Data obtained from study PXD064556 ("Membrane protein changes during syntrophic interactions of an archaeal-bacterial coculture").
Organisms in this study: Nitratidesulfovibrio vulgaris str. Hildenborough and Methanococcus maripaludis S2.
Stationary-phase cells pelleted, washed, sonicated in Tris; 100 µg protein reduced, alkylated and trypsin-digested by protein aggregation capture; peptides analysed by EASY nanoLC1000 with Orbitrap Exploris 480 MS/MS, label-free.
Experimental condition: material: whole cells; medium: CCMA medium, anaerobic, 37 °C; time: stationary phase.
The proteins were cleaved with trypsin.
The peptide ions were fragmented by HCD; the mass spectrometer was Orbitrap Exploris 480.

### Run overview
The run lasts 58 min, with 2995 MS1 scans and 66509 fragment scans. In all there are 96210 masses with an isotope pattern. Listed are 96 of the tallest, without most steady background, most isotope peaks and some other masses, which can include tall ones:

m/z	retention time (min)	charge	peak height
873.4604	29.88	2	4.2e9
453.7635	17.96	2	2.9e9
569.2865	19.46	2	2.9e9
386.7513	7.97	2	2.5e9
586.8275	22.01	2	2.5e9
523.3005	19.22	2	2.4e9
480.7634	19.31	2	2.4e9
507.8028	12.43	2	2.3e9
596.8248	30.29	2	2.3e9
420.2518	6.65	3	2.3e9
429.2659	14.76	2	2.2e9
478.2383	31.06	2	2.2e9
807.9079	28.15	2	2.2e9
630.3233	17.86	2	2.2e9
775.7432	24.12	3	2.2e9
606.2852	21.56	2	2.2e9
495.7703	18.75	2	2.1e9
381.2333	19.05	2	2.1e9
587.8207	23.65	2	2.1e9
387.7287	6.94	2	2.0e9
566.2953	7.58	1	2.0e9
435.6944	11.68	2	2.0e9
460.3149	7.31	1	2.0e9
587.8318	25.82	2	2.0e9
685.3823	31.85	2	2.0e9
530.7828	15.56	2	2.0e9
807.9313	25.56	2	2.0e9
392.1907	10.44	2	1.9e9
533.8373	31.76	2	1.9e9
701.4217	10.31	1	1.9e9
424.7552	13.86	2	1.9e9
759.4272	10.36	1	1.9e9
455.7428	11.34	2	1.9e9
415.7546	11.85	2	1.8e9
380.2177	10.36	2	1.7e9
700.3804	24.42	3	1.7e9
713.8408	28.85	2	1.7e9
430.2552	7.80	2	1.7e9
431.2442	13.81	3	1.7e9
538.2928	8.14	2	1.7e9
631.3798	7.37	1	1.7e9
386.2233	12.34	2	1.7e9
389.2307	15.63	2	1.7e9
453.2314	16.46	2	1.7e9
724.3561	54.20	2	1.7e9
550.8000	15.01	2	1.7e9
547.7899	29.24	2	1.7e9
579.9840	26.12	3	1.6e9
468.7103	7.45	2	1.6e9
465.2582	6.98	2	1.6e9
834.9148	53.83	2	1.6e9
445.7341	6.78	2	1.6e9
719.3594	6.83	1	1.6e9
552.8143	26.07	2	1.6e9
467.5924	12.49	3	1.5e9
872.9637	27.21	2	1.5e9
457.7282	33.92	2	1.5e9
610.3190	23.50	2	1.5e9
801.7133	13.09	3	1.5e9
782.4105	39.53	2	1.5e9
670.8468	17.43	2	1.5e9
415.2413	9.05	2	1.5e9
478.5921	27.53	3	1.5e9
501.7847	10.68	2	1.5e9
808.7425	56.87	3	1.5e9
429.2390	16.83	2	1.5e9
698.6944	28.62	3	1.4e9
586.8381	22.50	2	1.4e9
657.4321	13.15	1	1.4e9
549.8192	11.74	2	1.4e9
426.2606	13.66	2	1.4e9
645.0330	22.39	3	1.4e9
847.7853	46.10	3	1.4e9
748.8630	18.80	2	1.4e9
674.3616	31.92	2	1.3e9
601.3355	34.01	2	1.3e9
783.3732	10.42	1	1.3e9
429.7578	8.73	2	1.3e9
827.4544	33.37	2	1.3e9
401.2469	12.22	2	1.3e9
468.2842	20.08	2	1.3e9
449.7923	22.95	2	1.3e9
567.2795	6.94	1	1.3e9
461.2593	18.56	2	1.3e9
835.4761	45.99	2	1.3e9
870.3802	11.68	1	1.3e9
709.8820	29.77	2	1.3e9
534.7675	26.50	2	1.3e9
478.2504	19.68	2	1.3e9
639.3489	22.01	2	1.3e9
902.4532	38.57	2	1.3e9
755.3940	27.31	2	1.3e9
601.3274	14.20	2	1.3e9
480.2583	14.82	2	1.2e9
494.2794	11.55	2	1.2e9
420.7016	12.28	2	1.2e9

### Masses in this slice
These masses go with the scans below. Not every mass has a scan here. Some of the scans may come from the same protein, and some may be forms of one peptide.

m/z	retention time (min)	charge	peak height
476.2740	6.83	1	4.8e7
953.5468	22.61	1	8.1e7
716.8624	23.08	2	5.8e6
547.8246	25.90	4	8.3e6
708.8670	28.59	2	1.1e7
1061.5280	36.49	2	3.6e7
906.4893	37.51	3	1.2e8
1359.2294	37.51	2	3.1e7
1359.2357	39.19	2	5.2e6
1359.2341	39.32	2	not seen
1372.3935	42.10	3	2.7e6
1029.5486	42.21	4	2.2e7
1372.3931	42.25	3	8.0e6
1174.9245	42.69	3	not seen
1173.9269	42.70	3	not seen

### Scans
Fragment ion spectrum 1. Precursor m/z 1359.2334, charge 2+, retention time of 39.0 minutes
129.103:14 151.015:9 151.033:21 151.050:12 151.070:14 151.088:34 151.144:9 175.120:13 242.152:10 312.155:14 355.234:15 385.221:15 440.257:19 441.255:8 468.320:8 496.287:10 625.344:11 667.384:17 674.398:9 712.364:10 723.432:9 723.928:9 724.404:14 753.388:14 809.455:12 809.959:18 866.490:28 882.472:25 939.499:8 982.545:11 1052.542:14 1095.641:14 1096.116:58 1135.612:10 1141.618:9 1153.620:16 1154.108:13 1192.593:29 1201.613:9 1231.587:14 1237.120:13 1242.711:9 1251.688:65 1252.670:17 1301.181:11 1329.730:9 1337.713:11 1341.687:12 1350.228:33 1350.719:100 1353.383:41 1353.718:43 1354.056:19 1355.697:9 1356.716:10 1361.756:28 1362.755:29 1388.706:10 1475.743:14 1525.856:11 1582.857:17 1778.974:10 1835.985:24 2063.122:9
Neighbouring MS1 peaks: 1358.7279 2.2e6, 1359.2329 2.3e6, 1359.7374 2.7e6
What it could be:
1. VAAILKGDVDFISPVPVQDYDQLSK [probable]
Protein: Oligopeptide/dipeptide ABC transporter, periplasmic oligopeptide/dipeptide-binding protein (DVU_0169, Q72FP4, Nitratidesulfovibrio vulgaris)
Peak assignments: 753.388 is y6; 1192.593 is y10; 1388.706 is y12; 1475.743 is y13; 242.152 is b3; 355.234 is b4; 468.320 is b5; 982.545 is b10; 1242.711 is b12; 1329.730 is b13; 1525.856 is b15; 129.103 is y1-18; 1301.181 is y24-17^2+; 1350.228 is prec-18^2+; 1350.719 is prec-17^2+
Probable second peptide in the scan: NTPVDKGGIGPVGYPLVADIQHELAR/2 at m/z 1358.74, with 175.120 is y1; 625.344 is y5; 712.364 is b7; 866.490 is y7; 882.472 is b9; 1135.612 is b12; 1355.697 is b14; 1361.756 is y12

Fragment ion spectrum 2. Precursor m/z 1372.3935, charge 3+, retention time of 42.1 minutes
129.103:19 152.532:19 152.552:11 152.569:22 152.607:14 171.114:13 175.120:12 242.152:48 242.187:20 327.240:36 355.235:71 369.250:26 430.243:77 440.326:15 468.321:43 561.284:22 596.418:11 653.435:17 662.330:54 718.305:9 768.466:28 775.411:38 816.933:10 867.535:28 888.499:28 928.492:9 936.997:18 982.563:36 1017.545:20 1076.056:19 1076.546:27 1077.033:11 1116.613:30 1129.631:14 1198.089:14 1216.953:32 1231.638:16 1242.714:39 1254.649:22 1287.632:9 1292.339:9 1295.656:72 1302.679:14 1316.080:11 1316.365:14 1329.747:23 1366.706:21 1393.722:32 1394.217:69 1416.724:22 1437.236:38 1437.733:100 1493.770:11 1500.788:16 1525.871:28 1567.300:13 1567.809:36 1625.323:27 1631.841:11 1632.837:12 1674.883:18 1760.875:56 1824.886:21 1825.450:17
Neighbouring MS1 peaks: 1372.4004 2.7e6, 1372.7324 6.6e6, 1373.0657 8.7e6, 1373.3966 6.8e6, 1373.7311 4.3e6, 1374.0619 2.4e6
Relative to scan 1, this peptide measures about 1397.71 Da heavier. The peaks in common include that scan's b3, b4, b5, b10, b12, b13 and b15.
What it could be:
1. VAAILKGDVDFISPVPVQDYDQLSKNADVELITMPSAR [secure]
Protein: Oligopeptide/dipeptide ABC transporter, periplasmic oligopeptide/dipeptide-binding protein (DVU_0169, Q72FP4, Nitratidesulfovibrio vulgaris)
Peak assignments: 175.120 is y1; 430.243 is y4; 561.284 is y5; 662.330 is y6; 775.411 is y7; 888.499 is y8; 1017.545 is y9; 1116.613 is y10; 1231.638 is y11; 1302.679 is y12; 1416.724 is y13; 1631.841 is y15; 936.997 is y17^2+; 1076.056 is y19^2+; 1295.656 is y23^2+; 1393.722 is y25^2+; 1437.236 is y26^2+; 1493.770 is y27^2+; 1567.300 is y28^2+; 171.114 is b2; 242.152 is b3; 355.235 is b4; 468.321 is b5; 596.418 is b6; 653.435 is b7; 768.466 is b8; 867.535 is b9; 982.563 is b10; 1129.631 is b11; 1242.714 is b12; 1329.747 is b13; 1525.871 is b15; 928.492 is y17-17^2+; 327.240 is a4; 440.326 is a5; 1366.706 is prec-17^3+; 242.187 is LK internal; 369.250 is AAIL internal; 718.305 is PVQDYD internal; 1394.217 is y25^2+ 13C; 1437.733 is y26^2+ 13C; 1567.809 is y28^2+ 13C; 1632.837 is y15 13C

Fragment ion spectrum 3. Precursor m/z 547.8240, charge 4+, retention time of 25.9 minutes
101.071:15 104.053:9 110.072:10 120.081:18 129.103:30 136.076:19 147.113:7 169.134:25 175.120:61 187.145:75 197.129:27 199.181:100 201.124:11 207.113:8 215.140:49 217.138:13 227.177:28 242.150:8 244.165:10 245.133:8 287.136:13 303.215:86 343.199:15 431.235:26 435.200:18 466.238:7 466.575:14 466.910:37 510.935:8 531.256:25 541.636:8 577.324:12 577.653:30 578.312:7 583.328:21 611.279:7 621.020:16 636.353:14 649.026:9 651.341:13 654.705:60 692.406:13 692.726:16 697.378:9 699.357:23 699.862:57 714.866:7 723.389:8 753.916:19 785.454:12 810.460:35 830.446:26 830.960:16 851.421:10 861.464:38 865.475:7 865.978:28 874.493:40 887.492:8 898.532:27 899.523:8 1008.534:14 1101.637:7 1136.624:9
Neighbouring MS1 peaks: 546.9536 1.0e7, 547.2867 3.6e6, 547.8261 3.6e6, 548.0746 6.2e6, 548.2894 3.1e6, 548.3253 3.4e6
What it could be:
1. IITIQLNQKKFPQFADKR [secure]
Protein: Oligopeptide/dipeptide ABC transporter, periplasmic oligopeptide/dipeptide-binding protein (DVU_0169, Q72FP4, Nitratidesulfovibrio vulgaris)
Peak assignments: 175.120 is y1; 303.215 is y2; 636.353 is y5; 861.464 is y7; 431.235 is y7^2+; 1008.534 is y8; 1136.624 is y9; 753.916 is y12^2+; 810.460 is y13^2+; 874.493 is y14^2+; 583.328 is y14^3+; 621.020 is y15^3+; 654.705 is y16^3+; 692.406 is y17^3+; 227.177 is b2; 865.475 is y14-18^2+; 865.978 is y14-17^2+; 199.181 is a2; 187.145 is IT-28 internal; 197.129 is IT-18 internal; 215.140 is IT internal; 242.150 is IQ internal; 343.199 is TIQ internal; 101.071 is immonium Q; 120.081 is immonium F

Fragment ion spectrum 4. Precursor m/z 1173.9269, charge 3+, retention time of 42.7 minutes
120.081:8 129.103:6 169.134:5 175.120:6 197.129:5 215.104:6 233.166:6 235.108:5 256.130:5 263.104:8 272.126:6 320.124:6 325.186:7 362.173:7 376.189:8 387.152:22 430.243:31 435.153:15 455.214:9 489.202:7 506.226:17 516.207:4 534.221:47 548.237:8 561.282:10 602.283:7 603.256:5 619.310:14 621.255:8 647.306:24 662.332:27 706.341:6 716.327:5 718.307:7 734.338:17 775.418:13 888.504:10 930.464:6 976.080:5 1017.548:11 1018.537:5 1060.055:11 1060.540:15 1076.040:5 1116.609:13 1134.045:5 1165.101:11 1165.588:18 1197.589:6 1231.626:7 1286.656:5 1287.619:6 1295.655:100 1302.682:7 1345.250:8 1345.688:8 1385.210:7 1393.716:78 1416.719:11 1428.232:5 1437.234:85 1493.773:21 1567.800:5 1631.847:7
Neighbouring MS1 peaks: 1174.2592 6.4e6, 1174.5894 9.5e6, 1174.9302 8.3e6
Against scan 2, this peptide measures about 595.40 Da lighter. The peaks in common include that scan's y12, y13, y15, y19^2+, y23^2+, y25^2+, y26^2+ and y27^2+. Moved by the same mass: scan 2's b11 to 534.221 (b5 here), b12 to 647.306 (b6 here), b13 to 734.338 (b7 here), b15 to 930.464 (b9 here).
What it could be:
1. GDVDFISPVPVQDYDQLSKNADVELITMPSAR [secure]
Protein: Oligopeptide/dipeptide ABC transporter, periplasmic oligopeptide/dipeptide-binding protein (DVU_0169, Q72FP4, Nitratidesulfovibrio vulgaris)
Peak assignments: 175.120 is y1; 430.243 is y4; 561.282 is y5; 662.332 is y6; 775.418 is y7; 888.504 is y8; 1017.548 is y9; 1116.609 is y10; 1231.626 is y11; 1302.682 is y12; 1416.719 is y13; 1631.847 is y15; 1076.040 is y19^2+; 1197.589 is y21^2+; 1295.655 is y23^2+; 1393.716 is y25^2+; 1437.234 is y26^2+; 1493.773 is y27^2+; 272.126 is b3; 387.152 is b4; 534.221 is b5; 647.306 is b6; 734.338 is b7; 930.464 is b9; 1286.656 is y23-18^2+; 1385.210 is y25-17^2+; 1428.232 is y26-18^2+; 516.207 is b5-18; 716.327 is b7-18; 506.226 is a5; 619.310 is a6; 706.341 is a7; 169.134 is PV-28 internal; 197.129 is PV internal; 215.104 is DV internal; 235.108 is DF-28 internal; 256.130 is PSA internal; 263.104 is DF internal; 325.186 is PVQ internal; 362.173 is VDF internal; 376.189 is DFI internal; 718.307 is PVQDYD internal; 120.081 is immonium F

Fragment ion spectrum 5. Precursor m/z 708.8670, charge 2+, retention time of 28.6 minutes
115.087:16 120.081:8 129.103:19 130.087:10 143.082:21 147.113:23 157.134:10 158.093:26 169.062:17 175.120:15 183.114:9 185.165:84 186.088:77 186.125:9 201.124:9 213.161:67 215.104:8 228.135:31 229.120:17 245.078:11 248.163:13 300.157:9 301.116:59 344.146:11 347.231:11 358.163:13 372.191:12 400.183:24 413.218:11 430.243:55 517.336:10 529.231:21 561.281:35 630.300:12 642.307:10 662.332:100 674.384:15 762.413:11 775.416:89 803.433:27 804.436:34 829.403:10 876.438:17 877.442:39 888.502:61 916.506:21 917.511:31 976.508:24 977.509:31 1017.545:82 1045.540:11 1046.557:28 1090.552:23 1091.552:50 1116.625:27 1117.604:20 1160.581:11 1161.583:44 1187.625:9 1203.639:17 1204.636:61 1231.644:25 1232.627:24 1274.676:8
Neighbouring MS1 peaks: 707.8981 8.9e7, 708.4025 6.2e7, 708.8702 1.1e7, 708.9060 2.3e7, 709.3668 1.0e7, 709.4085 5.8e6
Against scan 4, this peptide measures about 2103.04 Da lighter. Shared peaks include that scan's y4, y5, y6, y7, y8, y9, y10 and y11.
What it could be:
1. NADVELITMPSAR [secure]
Protein: Oligopeptide/dipeptide ABC transporter, periplasmic oligopeptide/dipeptide-binding protein (DVU_0169, Q72FP4, Nitratidesulfovibrio vulgaris)
Peak assignments: 175.120 is y1; 430.243 is y4; 561.281 is y5; 662.332 is y6; 775.416 is y7; 888.502 is y8; 1017.545 is y9; 1116.625 is y10; 1231.644 is y11; 186.088 is b2; 301.116 is b3; 400.183 is b4; 529.231 is b5; 642.307 is b6; 413.218 is y4-17; 169.062 is b2-17; 158.093 is a2; 372.191 is a4; 201.124 is VE-28 internal; 215.104 is DV internal; 229.120 is VE internal; 344.146 is DVE internal

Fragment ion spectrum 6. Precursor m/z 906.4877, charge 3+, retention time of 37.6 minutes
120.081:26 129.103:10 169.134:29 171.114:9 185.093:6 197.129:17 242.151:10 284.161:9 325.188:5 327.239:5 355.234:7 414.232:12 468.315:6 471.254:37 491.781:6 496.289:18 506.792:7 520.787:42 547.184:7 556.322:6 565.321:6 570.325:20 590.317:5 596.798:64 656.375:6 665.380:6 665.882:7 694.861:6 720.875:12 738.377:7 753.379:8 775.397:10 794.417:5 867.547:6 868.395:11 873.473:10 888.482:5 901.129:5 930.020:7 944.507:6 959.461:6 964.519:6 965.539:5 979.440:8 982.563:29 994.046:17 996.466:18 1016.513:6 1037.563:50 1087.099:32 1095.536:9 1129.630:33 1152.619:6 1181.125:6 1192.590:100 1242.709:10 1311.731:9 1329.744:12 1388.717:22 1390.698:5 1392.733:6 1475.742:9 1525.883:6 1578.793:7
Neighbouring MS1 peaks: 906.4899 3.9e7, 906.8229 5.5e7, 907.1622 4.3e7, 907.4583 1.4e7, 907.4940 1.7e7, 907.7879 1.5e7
Same neutral mass as scan 1, at another charge. Shared peaks include scan 1's b10, b12, b13, b15, y6, y10, y12 and y13.
What it could be:
1. VAAILKGDVDFISPVPVQDYDQLSK [secure]
Protein: Oligopeptide/dipeptide ABC transporter, periplasmic oligopeptide/dipeptide-binding protein (DVU_0169, Q72FP4, Nitratidesulfovibrio vulgaris)
Peak assignments: 590.317 is y5; 753.379 is y6; 868.395 is y7; 996.466 is y8; 1095.536 is y9; 1192.590 is y10; 596.798 is y10^2+; 1388.717 is y12; 694.861 is y12^2+; 1475.742 is y13; 738.377 is y13^2+; 171.114 is b2; 242.151 is b3; 355.234 is b4; 468.315 is b5; 982.563 is b10; 491.781 is b10^2+; 1129.630 is b11; 565.321 is b11^2+; 1242.709 is b12; 1329.744 is b13; 665.380 is b13^2+; 1525.883 is b15; 129.103 is y1-18; 979.440 is y8-17; 965.539 is b10-17; 1311.731 is b13-18; 656.375 is b13-18^2+; 327.239 is a4; 169.134 is PV-28 internal; 185.093 is SP internal; 197.129 is PV internal; 284.161 is SPV internal; 325.188 is PVQ internal; 120.081 is immonium F; 665.882 is b13^2+ 13C

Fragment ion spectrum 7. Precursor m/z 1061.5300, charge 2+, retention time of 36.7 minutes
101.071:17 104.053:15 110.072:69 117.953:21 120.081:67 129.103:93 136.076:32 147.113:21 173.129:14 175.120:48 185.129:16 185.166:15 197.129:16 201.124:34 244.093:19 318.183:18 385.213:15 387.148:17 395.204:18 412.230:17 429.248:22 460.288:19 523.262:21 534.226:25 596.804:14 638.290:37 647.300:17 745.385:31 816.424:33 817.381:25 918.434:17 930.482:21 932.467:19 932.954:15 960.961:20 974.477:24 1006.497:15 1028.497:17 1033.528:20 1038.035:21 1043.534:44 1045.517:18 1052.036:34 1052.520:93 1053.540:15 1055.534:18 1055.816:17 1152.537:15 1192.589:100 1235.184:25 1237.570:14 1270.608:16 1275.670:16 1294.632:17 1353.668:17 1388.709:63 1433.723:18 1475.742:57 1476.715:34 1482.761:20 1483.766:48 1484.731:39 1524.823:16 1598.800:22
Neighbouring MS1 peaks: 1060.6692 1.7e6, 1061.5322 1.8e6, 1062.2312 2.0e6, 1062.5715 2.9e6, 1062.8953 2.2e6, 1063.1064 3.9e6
Relative to scan 6, this peptide measures about 595.40 Da lighter. Recurring here: scan 6's y10, y10^2+, y12 and y13. Shifted by that mass: scan 6's b11 to 534.226 (b5 here), b12 to 647.300 (b6 here).
What it could be:
1. GDVDFISPVPVQDYDQLSK [probable]
Protein: Oligopeptide/dipeptide ABC transporter, periplasmic oligopeptide/dipeptide-binding protein (DVU_0169, Q72FP4, Nitratidesulfovibrio vulgaris)
Peak assignments: 147.113 is y1; 1192.589 is y10; 596.804 is y10^2+; 1388.709 is y12; 1475.742 is y13; 387.148 is b4; 534.226 is b5; 647.300 is b6; 129.103 is y1-18; 1052.520 is prec-18^2+; 101.071 is immonium Q; 120.081 is immonium F; 136.076 is immonium Y

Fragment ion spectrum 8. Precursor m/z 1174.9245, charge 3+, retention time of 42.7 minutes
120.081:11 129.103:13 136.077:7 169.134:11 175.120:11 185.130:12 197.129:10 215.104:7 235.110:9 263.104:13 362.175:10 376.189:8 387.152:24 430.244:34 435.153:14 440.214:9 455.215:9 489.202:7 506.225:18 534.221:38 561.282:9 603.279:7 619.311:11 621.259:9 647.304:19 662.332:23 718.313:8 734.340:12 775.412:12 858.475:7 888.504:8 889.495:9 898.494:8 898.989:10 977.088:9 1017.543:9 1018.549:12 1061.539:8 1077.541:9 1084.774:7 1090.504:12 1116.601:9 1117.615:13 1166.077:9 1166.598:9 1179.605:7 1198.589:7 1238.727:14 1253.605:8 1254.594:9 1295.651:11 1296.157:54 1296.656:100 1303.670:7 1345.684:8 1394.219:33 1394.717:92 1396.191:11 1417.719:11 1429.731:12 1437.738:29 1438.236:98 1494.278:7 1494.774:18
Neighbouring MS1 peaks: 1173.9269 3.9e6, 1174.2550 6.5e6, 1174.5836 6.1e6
What it could be:
1. GDVDFISPVPVQDYDQLSKN(+0.98)ADVELITMPSAR as its M+2 isotope [probable]
Protein: Oligopeptide/dipeptide ABC transporter, periplasmic oligopeptide/dipeptide-binding protein (DVU_0169, Q72FP4, Nitratidesulfovibrio vulgaris)
Peak assignments: 175.120 is y1; 430.244 is y4; 561.282 is y5; 662.332 is y6; 775.412 is y7; 888.504 is y8; 1017.543 is y9; 1116.601 is y10; 1417.719 is y13; 1296.157 is y23^2+; 1345.684 is y24^2+; 1394.219 is y25^2+; 1437.738 is y26^2+; 1494.278 is y27^2+; 387.152 is b4; 534.221 is b5; 647.304 is b6; 734.340 is b7; 506.225 is a5; 619.311 is a6; 362.175 is VDF internal; 376.189 is DFI internal; 440.214 is PVQD internal; 603.279 is PVQDY internal; 718.313 is PVQDYD internal; 120.081 is immonium F; 136.077 is immonium Y; 1018.549 is y9 13C; 1296.656 is y23^2+ 13C; 1394.717 is y25^2+ 13C; 1438.236 is y26^2+ 13C; 1494.774 is y27^2+ 13C

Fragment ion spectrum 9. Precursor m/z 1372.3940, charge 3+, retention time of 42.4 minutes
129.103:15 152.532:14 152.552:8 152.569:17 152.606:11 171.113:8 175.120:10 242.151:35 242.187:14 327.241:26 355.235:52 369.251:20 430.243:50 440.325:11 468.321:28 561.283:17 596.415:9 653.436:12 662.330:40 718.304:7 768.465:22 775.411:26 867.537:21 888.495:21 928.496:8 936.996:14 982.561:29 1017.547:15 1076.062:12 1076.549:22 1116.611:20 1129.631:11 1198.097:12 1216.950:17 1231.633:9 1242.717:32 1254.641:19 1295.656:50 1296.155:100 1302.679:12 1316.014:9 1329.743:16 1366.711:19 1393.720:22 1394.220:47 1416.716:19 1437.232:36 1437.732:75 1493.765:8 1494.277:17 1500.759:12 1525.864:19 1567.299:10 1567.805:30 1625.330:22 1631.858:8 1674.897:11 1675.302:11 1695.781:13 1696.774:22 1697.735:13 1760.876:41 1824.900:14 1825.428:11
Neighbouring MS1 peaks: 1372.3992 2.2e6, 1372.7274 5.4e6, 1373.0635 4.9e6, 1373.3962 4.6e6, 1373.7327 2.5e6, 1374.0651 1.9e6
Same precursor as scan 2 and at about the same time. The peaks in common include that scan's y15, y17^2+, y19^2+, y23^2+, y25^2+, y26^2+, y27^2+ and y28^2+.
What it could be:
1. VAAILKGDVDFISPVPVQDYDQLSKNADVELITMPSAR [secure]
Protein: Oligopeptide/dipeptide ABC transporter, periplasmic oligopeptide/dipeptide-binding protein (DVU_0169, Q72FP4, Nitratidesulfovibrio vulgaris)
Peak assignments: 175.120 is y1; 430.243 is y4; 561.283 is y5; 662.330 is y6; 775.411 is y7; 888.495 is y8; 1017.547 is y9; 1116.611 is y10; 1231.633 is y11; 1302.679 is y12; 1416.716 is y13; 1631.858 is y15; 936.996 is y17^2+; 1076.062 is y19^2+; 1295.656 is y23^2+; 1393.720 is y25^2+; 1437.232 is y26^2+; 1493.765 is y27^2+; 1567.299 is y28^2+; 171.113 is b2; 242.151 is b3; 355.235 is b4; 468.321 is b5; 596.415 is b6; 653.436 is b7; 768.465 is b8; 867.537 is b9; 982.561 is b10; 1129.631 is b11; 1242.717 is b12; 1329.743 is b13; 1525.864 is b15; 928.496 is y17-17^2+; 327.241 is a4; 440.325 is a5; 1366.711 is prec-17^3+; 242.187 is LK internal; 369.251 is AAIL internal; 718.304 is PVQDYD internal; 1296.155 is y23^2+ 13C; 1394.220 is y25^2+ 13C; 1437.732 is y26^2+ 13C; 1494.277 is y27^2+ 13C; 1567.805 is y28^2+ 13C

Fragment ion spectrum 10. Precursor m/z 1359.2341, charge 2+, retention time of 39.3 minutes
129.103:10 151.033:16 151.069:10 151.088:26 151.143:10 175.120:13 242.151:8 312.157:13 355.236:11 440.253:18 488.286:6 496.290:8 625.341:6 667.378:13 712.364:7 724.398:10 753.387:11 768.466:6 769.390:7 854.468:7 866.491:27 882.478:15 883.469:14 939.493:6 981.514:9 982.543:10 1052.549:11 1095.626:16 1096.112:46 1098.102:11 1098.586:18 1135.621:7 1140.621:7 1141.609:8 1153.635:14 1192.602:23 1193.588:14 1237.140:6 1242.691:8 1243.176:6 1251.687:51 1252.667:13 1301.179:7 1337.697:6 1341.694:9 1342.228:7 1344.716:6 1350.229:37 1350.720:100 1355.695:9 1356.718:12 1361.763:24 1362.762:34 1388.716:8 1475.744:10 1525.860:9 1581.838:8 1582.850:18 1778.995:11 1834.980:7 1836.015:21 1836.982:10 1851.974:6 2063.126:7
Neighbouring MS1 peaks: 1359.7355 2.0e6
What it could be:
1. NTPVDKGGIGPVGYPLVADIQHELAR as its M+1 isotope [probable]
Protein: Thioredoxin peroxidase (DVU_2247, Q729V1, Nitratidesulfovibrio vulgaris)
Peak assignments: 175.120 is y1; 488.286 is y4; 625.341 is y5; 753.387 is y6; 866.491 is y7; 981.514 is y8; 1052.549 is y9; 1361.763 is y12; 1581.838 is y14; 1834.980 is y17; 1095.626 is y21^2+; 712.364 is b7; 769.390 is b8; 882.478 is b9; 939.493 is b10; 1135.621 is b12; 1355.695 is b14; 982.543 is b20^2+; 1344.716 is y12-17; 1242.691 is y24-17^2+; 1337.697 is b14-18; 1350.229 is prec-17^2+; 312.157 is PVD internal; 440.253 is PVDK internal; 1350.720 is prec-17^2+ 13C; 1362.762 is y12 13C; 1582.850 is y14 13C

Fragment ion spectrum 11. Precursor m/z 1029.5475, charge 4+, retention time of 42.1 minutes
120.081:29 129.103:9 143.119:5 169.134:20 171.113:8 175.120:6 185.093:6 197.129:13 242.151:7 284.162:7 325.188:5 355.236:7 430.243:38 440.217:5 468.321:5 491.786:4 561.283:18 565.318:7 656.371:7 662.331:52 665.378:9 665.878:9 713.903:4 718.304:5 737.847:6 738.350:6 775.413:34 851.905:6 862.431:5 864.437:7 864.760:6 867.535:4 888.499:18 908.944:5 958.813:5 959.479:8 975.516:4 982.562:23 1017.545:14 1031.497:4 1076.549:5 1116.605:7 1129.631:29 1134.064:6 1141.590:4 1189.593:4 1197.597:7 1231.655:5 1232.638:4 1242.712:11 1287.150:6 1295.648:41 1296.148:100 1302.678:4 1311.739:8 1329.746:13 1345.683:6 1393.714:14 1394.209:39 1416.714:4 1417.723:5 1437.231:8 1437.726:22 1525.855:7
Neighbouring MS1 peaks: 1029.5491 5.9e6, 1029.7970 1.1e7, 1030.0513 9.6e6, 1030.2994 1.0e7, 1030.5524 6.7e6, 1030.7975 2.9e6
The same neutral mass as scan 9, in a different charge state and at about the same time. Shared peaks include that scan's y8, y9, y10, y12, y13, y23^2+, y25^2+ and y26^2+.
What it could be:
1. VAAILKGDVDFISPVPVQDYDQLSKNADVELITMPSAR [secure]
Protein: Oligopeptide/dipeptide ABC transporter, periplasmic oligopeptide/dipeptide-binding protein (DVU_0169, Q72FP4, Nitratidesulfovibrio vulgaris)
Peak assignments: 175.120 is y1; 430.243 is y4; 561.283 is y5; 662.331 is y6; 775.413 is y7; 888.499 is y8; 1017.545 is y9; 1116.605 is y10; 1302.678 is y12; 1416.714 is y13; 1197.597 is y21^2+; 1295.648 is y23^2+; 1393.714 is y25^2+; 1437.231 is y26^2+; 171.113 is b2; 242.151 is b3; 355.236 is b4; 468.321 is b5; 867.535 is b9; 982.562 is b10; 491.786 is b10^2+; 1129.631 is b11; 565.318 is b11^2+; 1242.712 is b12; 1329.746 is b13; 665.378 is b13^2+; 713.903 is b14^2+; 1525.855 is b15; 1076.549 is b30^3+; 1287.150 is y23-17^2+; 1311.739 is b13-18; 656.371 is b13-18^2+; 143.119 is a2; 169.134 is PV-28 internal; 185.093 is SP internal; 197.129 is PV internal; 284.162 is SPV internal; 325.188 is PVQ internal; 440.217 is PVQD internal; 718.304 is PVQDYD internal; 120.081 is immonium F; 665.878 is b13^2+ 13C; 1296.148 is y23^2+ 13C; 1394.209 is y25^2+ 13C; 1417.723 is y13 13C; 1437.726 is y26^2+ 13C

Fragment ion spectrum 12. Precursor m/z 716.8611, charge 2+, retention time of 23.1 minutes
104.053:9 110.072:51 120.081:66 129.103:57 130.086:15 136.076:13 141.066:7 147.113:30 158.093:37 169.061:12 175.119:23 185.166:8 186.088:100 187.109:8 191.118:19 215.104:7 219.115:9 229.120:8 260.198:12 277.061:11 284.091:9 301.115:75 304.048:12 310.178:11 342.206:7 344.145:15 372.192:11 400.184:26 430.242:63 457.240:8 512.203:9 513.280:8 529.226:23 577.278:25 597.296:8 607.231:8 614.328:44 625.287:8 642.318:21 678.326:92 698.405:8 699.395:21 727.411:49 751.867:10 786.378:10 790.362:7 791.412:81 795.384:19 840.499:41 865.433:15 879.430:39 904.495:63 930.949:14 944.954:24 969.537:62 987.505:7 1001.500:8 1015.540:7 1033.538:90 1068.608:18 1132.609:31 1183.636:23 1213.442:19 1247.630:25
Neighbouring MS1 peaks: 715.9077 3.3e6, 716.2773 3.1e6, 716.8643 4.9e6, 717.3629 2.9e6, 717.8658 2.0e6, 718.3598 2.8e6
Relative to scan 5, this peptide measures about 15.99 Da heavier. The peaks in common include scan 5's b2, b3, b4, b5, y1 and y4. Moved by the same mass: that scan's y5 to 577.278, y6 to 678.326, y7 to 791.412, y8 to 904.495, y9 to 1033.538.
What it could be:
1. NADVELITM(+15.99)PSAR [secure]
Protein: Oligopeptide/dipeptide ABC transporter, periplasmic oligopeptide/dipeptide-binding protein (DVU_0169, Q72FP4, Nitratidesulfovibrio vulgaris)
Peak assignments: 175.119 is y1; 430.242 is y4; 577.278 is y5; 678.326 is y6; 791.412 is y7; 904.495 is y8; 1033.538 is y9; 1132.609 is y10; 1247.630 is y11; 186.088 is b2; 301.115 is b3; 400.184 is b4; 529.226 is b5; 513.280 is y5-64; 614.328 is y6-64; 727.411 is y7-64; 840.499 is y8-64; 969.537 is y9-64; 1068.608 is y10-64; 1183.636 is y11-64; 169.061 is b2-17; 284.091 is b3-17; 512.203 is b5-17; 625.287 is b6-17; 158.093 is a2; 372.192 is a4; 187.109 is DV-28 internal; 215.104 is DV internal; 229.120 is VE internal; 342.206 is VEL internal; 344.145 is DVE internal; 104.053 is immonium M

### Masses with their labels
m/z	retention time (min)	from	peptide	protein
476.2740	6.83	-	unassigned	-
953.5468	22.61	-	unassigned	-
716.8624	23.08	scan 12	NADVELITM(+15.99)PSAR	Oligopeptide/dipeptide ABC transporter, periplasmic oligopeptide/dipeptide-binding protein (Q72FP4)
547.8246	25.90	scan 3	IITIQLNQKKFPQFADKR	Oligopeptide/dipeptide ABC transporter, periplasmic oligopeptide/dipeptide-binding protein (Q72FP4)
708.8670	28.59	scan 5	NADVELITMPSAR	Oligopeptide/dipeptide ABC transporter, periplasmic oligopeptide/dipeptide-binding protein (Q72FP4)
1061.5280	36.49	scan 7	GDVDFISPVPVQDYDQLSK	Oligopeptide/dipeptide ABC transporter, periplasmic oligopeptide/dipeptide-binding protein (Q72FP4)
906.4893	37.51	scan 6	VAAILKGDVDFISPVPVQDYDQLSK	Oligopeptide/dipeptide ABC transporter, periplasmic oligopeptide/dipeptide-binding protein (Q72FP4)
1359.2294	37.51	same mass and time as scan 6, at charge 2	VAAILKGDVDFISPVPVQDYDQLSK	Oligopeptide/dipeptide ABC transporter, periplasmic oligopeptide/dipeptide-binding protein (Q72FP4)
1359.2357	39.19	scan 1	VAAILKGDVDFISPVPVQDYDQLSK	Oligopeptide/dipeptide ABC transporter, periplasmic oligopeptide/dipeptide-binding protein (Q72FP4)
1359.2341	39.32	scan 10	NTPVDKGGIGPVGYPLVADIQHELAR as its M+1 isotope	Thioredoxin peroxidase (Q729V1)
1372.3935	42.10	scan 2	VAAILKGDVDFISPVPVQDYDQLSKNADVELITMPSAR	Oligopeptide/dipeptide ABC transporter, periplasmic oligopeptide/dipeptide-binding protein (Q72FP4)
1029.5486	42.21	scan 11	VAAILKGDVDFISPVPVQDYDQLSKNADVELITMPSAR	Oligopeptide/dipeptide ABC transporter, periplasmic oligopeptide/dipeptide-binding protein (Q72FP4)
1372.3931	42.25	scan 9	VAAILKGDVDFISPVPVQDYDQLSKNADVELITMPSAR	Oligopeptide/dipeptide ABC transporter, periplasmic oligopeptide/dipeptide-binding protein (Q72FP4)
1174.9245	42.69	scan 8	GDVDFISPVPVQDYDQLSKN(+0.98)ADVELITMPSAR as its M+2 isotope	Oligopeptide/dipeptide ABC transporter, periplasmic oligopeptide/dipeptide-binding protein (Q72FP4)
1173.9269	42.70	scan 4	GDVDFISPVPVQDYDQLSKNADVELITMPSAR	Oligopeptide/dipeptide ABC transporter, periplasmic oligopeptide/dipeptide-binding protein (Q72FP4)

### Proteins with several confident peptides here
- Scans 1, 2, 3, 4, 5, 6, 7, 8, 9, 11 and 12: 6 peptides of Oligopeptide/dipeptide ABC transporter, periplasmic oligopeptide/dipeptide-binding protein (DVU_0169, Q72FP4, Nitratidesulfovibrio vulgaris). These scans cover residues 237-292 of its 520 residues.